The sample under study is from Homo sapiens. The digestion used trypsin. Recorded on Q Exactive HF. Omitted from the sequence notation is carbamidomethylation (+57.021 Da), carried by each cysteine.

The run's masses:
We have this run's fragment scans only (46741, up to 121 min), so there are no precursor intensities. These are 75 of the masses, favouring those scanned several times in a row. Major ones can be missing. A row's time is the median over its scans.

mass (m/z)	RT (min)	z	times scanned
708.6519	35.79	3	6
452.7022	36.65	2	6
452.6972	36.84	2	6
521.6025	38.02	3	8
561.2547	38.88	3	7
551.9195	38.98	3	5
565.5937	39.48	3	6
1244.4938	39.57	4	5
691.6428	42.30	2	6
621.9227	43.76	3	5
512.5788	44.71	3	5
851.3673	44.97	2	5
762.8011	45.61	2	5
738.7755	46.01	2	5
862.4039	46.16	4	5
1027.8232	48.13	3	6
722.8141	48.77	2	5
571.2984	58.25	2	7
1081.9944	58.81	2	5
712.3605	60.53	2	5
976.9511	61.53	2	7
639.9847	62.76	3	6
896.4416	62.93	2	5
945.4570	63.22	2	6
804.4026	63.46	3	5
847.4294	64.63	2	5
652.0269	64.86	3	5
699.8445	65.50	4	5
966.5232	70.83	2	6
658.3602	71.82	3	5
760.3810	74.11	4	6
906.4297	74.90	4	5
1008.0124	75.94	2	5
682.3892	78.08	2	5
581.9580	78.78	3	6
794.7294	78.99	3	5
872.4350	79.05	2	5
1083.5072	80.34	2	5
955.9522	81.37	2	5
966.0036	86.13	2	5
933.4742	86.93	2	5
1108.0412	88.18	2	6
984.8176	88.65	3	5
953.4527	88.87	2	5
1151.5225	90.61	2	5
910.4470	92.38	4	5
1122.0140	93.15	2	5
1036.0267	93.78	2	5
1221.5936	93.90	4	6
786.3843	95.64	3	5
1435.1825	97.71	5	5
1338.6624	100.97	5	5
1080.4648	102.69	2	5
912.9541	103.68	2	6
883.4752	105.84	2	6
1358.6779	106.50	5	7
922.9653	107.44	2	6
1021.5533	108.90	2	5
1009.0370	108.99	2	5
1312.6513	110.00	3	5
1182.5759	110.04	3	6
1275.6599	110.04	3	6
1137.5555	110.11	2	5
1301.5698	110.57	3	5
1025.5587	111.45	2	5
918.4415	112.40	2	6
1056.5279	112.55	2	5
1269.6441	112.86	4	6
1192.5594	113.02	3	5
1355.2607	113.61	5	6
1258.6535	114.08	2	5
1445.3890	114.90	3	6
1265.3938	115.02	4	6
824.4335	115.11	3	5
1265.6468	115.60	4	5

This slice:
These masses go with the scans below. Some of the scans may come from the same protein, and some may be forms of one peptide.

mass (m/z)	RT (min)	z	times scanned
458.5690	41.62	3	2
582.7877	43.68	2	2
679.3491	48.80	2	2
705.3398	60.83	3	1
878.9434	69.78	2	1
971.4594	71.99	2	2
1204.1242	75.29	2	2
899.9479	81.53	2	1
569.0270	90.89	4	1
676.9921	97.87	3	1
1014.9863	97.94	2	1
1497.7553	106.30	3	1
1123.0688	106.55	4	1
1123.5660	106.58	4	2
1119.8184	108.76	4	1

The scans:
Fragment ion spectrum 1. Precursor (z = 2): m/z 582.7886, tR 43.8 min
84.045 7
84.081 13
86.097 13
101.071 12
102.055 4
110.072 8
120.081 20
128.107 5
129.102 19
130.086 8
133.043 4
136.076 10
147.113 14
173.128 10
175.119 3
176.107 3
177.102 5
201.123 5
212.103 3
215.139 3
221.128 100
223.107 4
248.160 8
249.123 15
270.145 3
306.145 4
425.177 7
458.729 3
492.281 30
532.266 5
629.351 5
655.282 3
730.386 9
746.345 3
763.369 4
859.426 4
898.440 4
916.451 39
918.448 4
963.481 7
Hits:
  TFGETHPFTK | 0.99
Protein: Leukotriene A-4 hydrolase (LTA4H, P09960)
Ion assignments: a2 at 221.128, y8 at 916.451, y4 at 492.281, imm. F at 120.081, y1-H2O at 129.102, b2 at 249.123, y1 at 147.113, imm. K-NH3 at 84.081, y6 at 730.386, y2 at 248.160, imm. H at 110.072, y1-NH3 at 130.086, int GETH at 425.177, imm. E-H2O at 84.045, y9^2+ at 532.266, b3 at 306.145, y8-H2O at 898.440, imm. E at 102.055, y7 at 859.426, y8^2+ at 458.729, b6-H2O at 655.282

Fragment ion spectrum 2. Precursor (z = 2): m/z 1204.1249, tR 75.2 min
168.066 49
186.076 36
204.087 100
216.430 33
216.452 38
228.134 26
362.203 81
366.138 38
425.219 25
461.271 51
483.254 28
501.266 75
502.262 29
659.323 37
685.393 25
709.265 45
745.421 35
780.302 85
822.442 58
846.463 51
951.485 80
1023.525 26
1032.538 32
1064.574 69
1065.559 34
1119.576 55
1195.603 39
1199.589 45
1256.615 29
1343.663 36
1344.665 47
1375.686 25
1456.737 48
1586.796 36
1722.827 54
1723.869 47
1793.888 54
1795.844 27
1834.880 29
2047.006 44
Hits:
  SLSNVIAHEISHSWTGNLVTNK | 0.99
Protein: Leukotriene A-4 hydrolase (LTA4H, P09960)
Ion assignments: y3 at 362.203, b9 at 951.485, b5 at 501.266, b10 at 1064.574, b8 at 822.442, y10 at 1119.576, y15 at 1722.827, y16 at 1793.888, y8 at 846.463, y4 at 461.271, y13 at 1456.737, y12 13C at 1344.665, precursor-NH3^2+ at 1195.603, y12 at 1343.663, y7 at 745.421, y9 at 1032.538, y11 at 1256.615, b5-H2O at 483.254, b19^2+ at 1023.525, int NL at 228.134, b13 at 1375.686, b7 at 685.393

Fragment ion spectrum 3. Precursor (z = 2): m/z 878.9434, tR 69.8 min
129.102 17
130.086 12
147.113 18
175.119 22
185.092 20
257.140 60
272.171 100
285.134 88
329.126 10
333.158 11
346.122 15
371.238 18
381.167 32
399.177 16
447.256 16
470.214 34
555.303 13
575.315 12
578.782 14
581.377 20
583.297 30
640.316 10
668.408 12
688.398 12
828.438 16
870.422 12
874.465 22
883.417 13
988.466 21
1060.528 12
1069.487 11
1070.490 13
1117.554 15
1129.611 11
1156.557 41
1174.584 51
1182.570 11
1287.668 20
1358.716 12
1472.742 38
Hits:
  HFNALGGWGELQNSVK | 0.99
Protein: Leukotriene A-4 hydrolase (LTA4H, P09960)
Ion assignments: b2 at 285.134, a2 at 257.140, y11 at 1174.584, y14 at 1472.742, b4 at 470.214, b3-H2O at 381.167, b5 at 583.297, y8 at 874.465, y12 at 1287.668, y1 at 147.113, y1-H2O at 129.102, y4 at 447.256, b3 at 399.177, y10 at 1117.554, a5 at 555.303, b8 at 883.417, b10 13C at 1070.490, y13 at 1358.716, precursor-NH3^2+ at 870.422, y5 at 575.315, y6 at 688.398, y1-NH3 at 130.086, int FNA at 333.158, b10 at 1069.487, b11 at 1182.570, b6 at 640.316

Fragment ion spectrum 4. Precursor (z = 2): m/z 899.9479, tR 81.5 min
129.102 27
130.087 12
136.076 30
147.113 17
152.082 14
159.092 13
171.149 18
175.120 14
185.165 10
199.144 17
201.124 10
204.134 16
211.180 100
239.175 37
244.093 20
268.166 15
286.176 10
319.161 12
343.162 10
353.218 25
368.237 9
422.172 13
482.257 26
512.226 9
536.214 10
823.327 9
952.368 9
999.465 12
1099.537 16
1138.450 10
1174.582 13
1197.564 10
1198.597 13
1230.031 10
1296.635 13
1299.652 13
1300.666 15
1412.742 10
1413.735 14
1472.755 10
Hits:
  [Acetyl]-HFNALGGWGELQNSVK | 0.35
  anything else | 0.65
Protein: Leukotriene A-4 hydrolase (LTA4H, P09960), if the peptide is right
Ion assignments: y1-H2O at 129.102, y1 at 147.113, y10-H2O at 1099.537, a1 at 152.082, imm. W at 159.092, y11 at 1174.582, y1-NH3 at 130.087, y14 at 1472.755, b4 at 512.226

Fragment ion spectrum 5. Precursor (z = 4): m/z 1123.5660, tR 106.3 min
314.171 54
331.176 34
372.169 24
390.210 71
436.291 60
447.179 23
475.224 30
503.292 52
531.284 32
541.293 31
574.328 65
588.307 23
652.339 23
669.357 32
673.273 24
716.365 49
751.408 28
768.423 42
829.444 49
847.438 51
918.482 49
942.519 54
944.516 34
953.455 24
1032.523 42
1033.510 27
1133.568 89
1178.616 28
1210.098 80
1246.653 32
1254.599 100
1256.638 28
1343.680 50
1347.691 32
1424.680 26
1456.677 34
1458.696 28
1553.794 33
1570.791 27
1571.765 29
Hits:
  VDVLNQVDWNAWLYSPGLPPIKPNYDM[Oxidation]TLTNACIALSQR selected as M+2 | 0.80
  anything else | 0.20
Protein: Leukotriene A-4 hydrolase (LTA4H, P09960), if the peptide is right
Ion assignments: b11 at 1254.599, y10 at 1133.568, y21^2+ at 1210.098, y3 at 390.210, y5 at 574.328, int PPIK at 436.291, b3 at 314.171, y4 at 503.292, y7 at 847.438, y24^2+ at 1343.680, y7-H2O at 829.444, y8 at 918.482, y9 at 1032.523, b7 at 768.423, b13 at 1553.794, y12 at 1347.691, b6 at 669.357, y11 at 1246.653, b5 at 541.293, b27^2+ at 1571.765, b7-NH3 at 751.408, b6-NH3 at 652.339

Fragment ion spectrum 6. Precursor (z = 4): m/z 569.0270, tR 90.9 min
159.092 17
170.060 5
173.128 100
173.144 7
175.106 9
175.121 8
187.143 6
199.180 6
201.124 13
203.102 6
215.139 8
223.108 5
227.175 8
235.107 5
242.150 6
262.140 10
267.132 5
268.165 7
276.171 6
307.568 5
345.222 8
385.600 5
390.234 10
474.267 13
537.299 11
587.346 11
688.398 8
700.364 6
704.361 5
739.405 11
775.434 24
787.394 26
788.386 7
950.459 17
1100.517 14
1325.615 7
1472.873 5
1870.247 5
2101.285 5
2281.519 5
Hits:
  SITTDDWKDFLYSYFKDK selected as M+1 | 0.90
Protein: Leukotriene A-4 hydrolase (LTA4H, P09960)
Ion assignments: a2 at 173.128, y6 at 787.394, imm. W at 159.092, y7 at 950.459, b2 at 201.124, y4 at 537.299, y3 at 390.234, y2 at 262.140, int TT-CO at 175.106, int IT at 215.139, y10 at 1325.615, y5 at 700.364, int FK at 276.171, int TT at 203.102, int IT-CO at 187.143

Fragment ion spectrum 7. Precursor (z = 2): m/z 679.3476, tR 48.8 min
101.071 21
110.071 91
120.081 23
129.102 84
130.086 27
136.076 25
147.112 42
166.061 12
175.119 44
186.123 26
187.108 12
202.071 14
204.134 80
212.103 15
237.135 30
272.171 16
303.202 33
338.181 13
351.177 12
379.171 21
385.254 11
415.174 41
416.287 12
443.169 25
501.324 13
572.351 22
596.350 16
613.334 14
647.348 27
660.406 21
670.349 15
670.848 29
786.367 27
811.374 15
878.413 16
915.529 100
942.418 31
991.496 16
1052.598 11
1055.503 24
Hits:
  ASM[Oxidation]HPVTAMLVGK | 0.90
Protein: Leukotriene A-4 hydrolase (LTA4H, P09960)
Ion assignments: y9 at 915.529, imm. H at 110.071, y1-H2O at 129.102, y2 at 204.134, y1 at 147.112, a4 at 415.174, y3 at 303.202, b9 at 942.418, precursor-CH4SO^2+ at 647.348, y1-NH3 at 130.086, y2-H2O at 186.123, b4 at 443.169, b10 at 1055.503, b4-CH4SO at 379.171, b10-CH4SO at 991.496, b9-CH4SO at 878.413, precursor-H2O^2+ at 670.349, b8 at 811.374, int PVTAML at 613.334, y4 at 416.287, y2-NH3 at 187.108, y10 at 1052.598

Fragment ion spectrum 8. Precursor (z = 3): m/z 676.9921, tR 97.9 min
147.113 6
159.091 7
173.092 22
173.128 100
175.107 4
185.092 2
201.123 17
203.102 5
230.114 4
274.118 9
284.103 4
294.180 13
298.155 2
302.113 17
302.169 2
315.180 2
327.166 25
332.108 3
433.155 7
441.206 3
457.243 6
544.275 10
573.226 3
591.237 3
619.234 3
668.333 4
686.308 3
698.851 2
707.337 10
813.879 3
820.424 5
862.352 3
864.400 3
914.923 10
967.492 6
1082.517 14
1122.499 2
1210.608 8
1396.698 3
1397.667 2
Hits:
  SITTDDWKDFLYSYFK | 0.99
Protein: Leukotriene A-4 hydrolase (LTA4H, P09960)
Ion assignments: a2 at 173.128, b2 at 201.123, int DW at 302.113, y8 at 1082.517, y2 at 294.180, y5 at 707.337, y4 at 544.275, y14^2+ at 914.923, int DW-CO at 274.118, y9 at 1210.608, imm. W at 159.091, int TTDD at 433.155, y1 at 147.113, y7 at 967.492, y3 at 457.243, y6 at 820.424, int TT at 203.102, int TT-CO at 175.107, int TDD at 332.108, y13^2+ at 864.400, y10 at 1396.698, y12^2+ at 813.879, y10^2+ at 698.851, int TT-H2O at 185.092, b3 at 302.169, int WK at 315.180

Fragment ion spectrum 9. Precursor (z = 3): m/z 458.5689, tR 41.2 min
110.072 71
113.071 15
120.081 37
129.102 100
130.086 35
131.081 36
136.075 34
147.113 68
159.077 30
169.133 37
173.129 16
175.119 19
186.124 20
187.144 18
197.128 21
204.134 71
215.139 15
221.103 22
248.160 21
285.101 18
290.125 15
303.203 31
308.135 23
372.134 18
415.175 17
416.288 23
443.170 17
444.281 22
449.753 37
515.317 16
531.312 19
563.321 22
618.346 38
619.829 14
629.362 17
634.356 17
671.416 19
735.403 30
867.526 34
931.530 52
Against scan 7, this peptide measures about 16.00 Da heavier. The peaks in common include that scan's b4, y1, y2, y3 and y4. Shifted by that mass: that scan's y9 to 931.530.
Hits:
  ASM[Oxidation]HPVTAM[Oxidation]LVGK | 0.99
Protein: Leukotriene A-4 hydrolase (LTA4H, P09960)
Ion assignments: y1-H2O at 129.102, y2 at 204.134, imm. H at 110.072, y1 at 147.113, y9 at 931.530, int PV-CO at 169.133, a2 at 131.081, y1-NH3 at 130.086, y9-CH4SO at 867.526, y3 at 303.203, b2 at 159.077, y7 at 735.403, y4 at 416.288, y5 at 563.321, int PV at 197.128, y2-H2O at 186.124, int SM[Oxidation]H at 372.134, int M[Oxidation]H at 285.101, b4 at 443.170, y6 at 634.356, a4 at 415.175

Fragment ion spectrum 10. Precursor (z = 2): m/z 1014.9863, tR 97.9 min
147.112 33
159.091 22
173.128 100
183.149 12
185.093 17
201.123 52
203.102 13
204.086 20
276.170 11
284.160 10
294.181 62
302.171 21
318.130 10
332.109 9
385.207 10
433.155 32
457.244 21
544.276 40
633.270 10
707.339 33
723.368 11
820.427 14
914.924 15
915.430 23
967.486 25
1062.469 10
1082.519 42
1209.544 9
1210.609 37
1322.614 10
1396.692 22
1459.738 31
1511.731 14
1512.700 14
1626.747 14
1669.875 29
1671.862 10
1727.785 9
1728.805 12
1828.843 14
The same neutral mass as scan 8, in a different charge state and at about the same time. Shared peaks include that scan's y4, y5, y6, y7, y8, y9, y10 and y14^2+.
Hits:
  SITTDDWKDFLYSYFK | 0.99
Protein: Leukotriene A-4 hydrolase (LTA4H, P09960)
Ion assignments: a2 at 173.128, y2 at 294.181, b2 at 201.123, y8 at 1082.519, y4 at 544.276, y9 at 1210.609, y5 at 707.339, y1 at 147.112, int TTDD at 433.155, y7 at 967.486, y14^2+ 13C at 915.430, y10 at 1396.692, imm. W at 159.091, y3 at 457.244, b3 at 302.171, int TT-H2O at 185.093, y14^2+ at 914.924, y11 at 1511.731, y6 at 820.427, y12 at 1626.747, y14 at 1828.843, int TT at 203.102, y2-H2O at 276.170, b4-H2O at 385.207, b6 at 633.270, int TTD at 318.130, b9 at 1062.469, b11 at 1322.614, b3-H2O at 284.160, int TDD at 332.109, b10 at 1209.544, y13 at 1727.785

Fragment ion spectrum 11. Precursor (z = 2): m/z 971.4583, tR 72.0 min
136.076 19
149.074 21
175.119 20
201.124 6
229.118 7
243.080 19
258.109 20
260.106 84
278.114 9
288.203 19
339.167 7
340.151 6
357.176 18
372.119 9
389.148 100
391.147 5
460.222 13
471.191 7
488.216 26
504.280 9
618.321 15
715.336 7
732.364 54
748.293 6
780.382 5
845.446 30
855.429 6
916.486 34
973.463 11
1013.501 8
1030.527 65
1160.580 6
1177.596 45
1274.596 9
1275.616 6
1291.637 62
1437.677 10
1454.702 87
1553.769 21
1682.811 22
Hits:
  MQEVYNFNAINNSEIR | 0.99
Protein: Leukotriene A-4 hydrolase (LTA4H, P09960)
Ion assignments: b3 at 389.148, y12 at 1454.702, b2 at 260.106, y9 at 1030.527, y11 at 1291.637, y6 at 732.364, y10 at 1177.596, y8 at 916.486, y7 at 845.446, b4 at 488.216, y14 at 1682.811, y13 at 1553.769, int QE at 258.109, y1 at 175.119, y2 at 288.203, imm. Y at 136.076, b2-NH3 at 243.080, int QEV at 357.176, y5 at 618.321, a4 at 460.222, y12-NH3 at 1437.677, y4 at 504.280, b3-NH3 at 372.119, int YN at 278.114, y9-NH3 at 1013.501, int EV at 229.118, int QEV-H2O at 339.167, y6-NH3 at 715.336, b4-NH3 at 471.191, int EV-CO at 201.124, b6-NH3 at 748.293

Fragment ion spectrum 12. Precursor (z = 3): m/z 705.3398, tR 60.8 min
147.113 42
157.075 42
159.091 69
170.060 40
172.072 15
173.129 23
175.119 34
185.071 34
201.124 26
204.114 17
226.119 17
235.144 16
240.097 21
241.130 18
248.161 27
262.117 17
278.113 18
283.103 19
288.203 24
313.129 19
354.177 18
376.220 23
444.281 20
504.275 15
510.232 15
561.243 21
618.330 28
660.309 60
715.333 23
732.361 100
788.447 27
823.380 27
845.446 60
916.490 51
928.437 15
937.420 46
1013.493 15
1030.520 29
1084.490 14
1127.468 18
Relative to scan 11, this peptide measures about 172.10 Da heavier. The peaks in common include that scan's y1, y2, y4, y5, y6, y7, y8 and y9. Moved by the same mass: that scan's b3 to 561.243 (b4 here), b4 to 660.309 (b5 here).
Hits:
  RM[Oxidation]QEVYNFNAINNSEIR | 0.99
Protein: Leukotriene A-4 hydrolase (LTA4H, P09960)
Ion assignments: y6 at 732.361, b5 at 660.309, y7 at 845.446, y8 at 916.490, b7 at 937.420, y1 at 175.119, y9 at 1030.520, y5 at 618.330, b6 at 823.380, y2 at 288.203, y6-NH3 at 715.333, b4 at 561.243, int YN at 278.113, int NF at 262.117, y4 at 504.275, y9-NH3 at 1013.493, b8 at 1084.490

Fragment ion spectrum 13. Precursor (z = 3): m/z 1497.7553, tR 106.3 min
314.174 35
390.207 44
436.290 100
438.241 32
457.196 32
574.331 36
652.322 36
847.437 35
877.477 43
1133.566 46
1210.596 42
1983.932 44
Hits:
  VDVLNQVDWNAWLYSPGLPPIKPNYDM[Oxidation]TLTNACIALSQR selected as M+2 | 0.40
  VDVLNQVDWNAWLYSPGLPPIKPN[Deamidated]YDM[Oxidation]TLTNACIALSQR selected as M+1 | 0.10
  anything else | 0.50
Deamidation and a 13C precursor both add about 1 Da.
Protein: Leukotriene A-4 hydrolase (LTA4H, P09960), if the peptide is right
Ion assignments under the best match: int PPIK at 436.290, y10 at 1133.566, y3 at 390.207, y17 at 1983.932, y5 at 574.331, b6-NH3 at 652.322, y7 at 847.437, b3 at 314.174

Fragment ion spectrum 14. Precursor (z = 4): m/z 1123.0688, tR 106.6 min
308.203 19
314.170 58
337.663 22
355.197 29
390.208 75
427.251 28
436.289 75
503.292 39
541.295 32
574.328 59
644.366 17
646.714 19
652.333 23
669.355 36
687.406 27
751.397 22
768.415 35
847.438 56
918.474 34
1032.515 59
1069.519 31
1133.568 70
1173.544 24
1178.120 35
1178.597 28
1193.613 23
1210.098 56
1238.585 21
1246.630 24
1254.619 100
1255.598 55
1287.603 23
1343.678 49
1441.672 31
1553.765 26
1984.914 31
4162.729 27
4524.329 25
Hits:
  VDVLNQVDWNAWLYSPGLPPIKPNYDM[Oxidation]TLTNACIALSQR | 0.90
Protein: Leukotriene A-4 hydrolase (LTA4H, P09960)
Ion assignments: b11 at 1254.619, int PPIK at 436.289, y3 at 390.208, y10 at 1133.568, y5 at 574.328, y9 at 1032.515, b3 at 314.170, y7 at 847.438, y21^2+ at 1210.098, y24^2+ at 1343.678, y4 at 503.292, b6 at 669.355, b7 at 768.415, y8 at 918.474, b5 at 541.295, b9 at 1069.519, int SPGL at 355.197, b4 at 427.251, y6 at 687.406, b13 at 1553.765, y11 at 1246.630, b6-NH3 at 652.333, b7-NH3 at 751.397

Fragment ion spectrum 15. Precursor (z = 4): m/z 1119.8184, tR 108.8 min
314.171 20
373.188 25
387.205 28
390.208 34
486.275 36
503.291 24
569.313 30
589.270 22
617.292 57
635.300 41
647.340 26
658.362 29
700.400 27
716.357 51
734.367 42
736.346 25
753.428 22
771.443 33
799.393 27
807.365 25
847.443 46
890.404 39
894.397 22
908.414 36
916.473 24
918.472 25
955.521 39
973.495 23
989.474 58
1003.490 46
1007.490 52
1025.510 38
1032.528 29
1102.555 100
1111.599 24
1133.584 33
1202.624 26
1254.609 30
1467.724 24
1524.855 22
Hits:
  VDVLNQVDWNAWLYSPGLPPIKPNYDMTLTNACIALSQR selected as M+3 | 0.55
  anything else | 0.45
Protein: Leukotriene A-4 hydrolase (LTA4H, P09960), if the peptide is right
Ion assignments: y7 at 847.443, y3 at 390.208, y10 at 1133.584, b11 at 1254.609, y9 at 1032.528, y8 at 918.472, y3-NH3 at 373.188, y4 at 503.291, b3 at 314.171

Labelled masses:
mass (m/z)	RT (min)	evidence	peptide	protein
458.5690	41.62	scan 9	ASM[Oxidation]HPVTAM[Oxidation]LVGK	LTA4H
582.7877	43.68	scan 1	TFGETHPFTK	LTA4H
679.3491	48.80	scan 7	ASM[Oxidation]HPVTAMLVGK	LTA4H
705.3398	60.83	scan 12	RM[Oxidation]QEVYNFNAINNSEIR	LTA4H
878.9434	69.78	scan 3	HFNALGGWGELQNSVK	LTA4H
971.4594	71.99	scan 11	MQEVYNFNAINNSEIR	LTA4H
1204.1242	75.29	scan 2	SLSNVIAHEISHSWTGNLVTNK	LTA4H
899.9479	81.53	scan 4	[Acetyl]-HFNALGGWGELQNSVK (only a guess)	LTA4H, if the peptide is right
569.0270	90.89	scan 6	SITTDDWKDFLYSYFKDK selected as M+1	LTA4H
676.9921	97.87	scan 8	SITTDDWKDFLYSYFK	LTA4H
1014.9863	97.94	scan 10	SITTDDWKDFLYSYFK	LTA4H
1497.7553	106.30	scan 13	VDVLNQVDWNAWLYSPGLPPIKPNYDM[Oxidation]TLTNACIALSQR selected as M+2 (only a guess)	LTA4H, if the peptide is right
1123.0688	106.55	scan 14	VDVLNQVDWNAWLYSPGLPPIKPNYDM[Oxidation]TLTNACIALSQR	LTA4H
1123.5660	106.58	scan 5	VDVLNQVDWNAWLYSPGLPPIKPNYDM[Oxidation]TLTNACIALSQR selected as M+2 (uncertain)	LTA4H, if the peptide is right
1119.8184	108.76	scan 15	VDVLNQVDWNAWLYSPGLPPIKPNYDMTLTNACIALSQR selected as M+3 (uncertain)	LTA4H, if the peptide is right

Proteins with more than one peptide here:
- Scans 1, 2, 3, 6, 7, 8, 9, 10, 11, 12 and 14: 9 peptides of Leukotriene A-4 hydrolase (LTA4H, P09960). These scans cover residues 289-310, 340-365, 419-475, 520-536 and 594-606 of its 611 residues. Scans 4, 5, 13 and 15 may belong here too.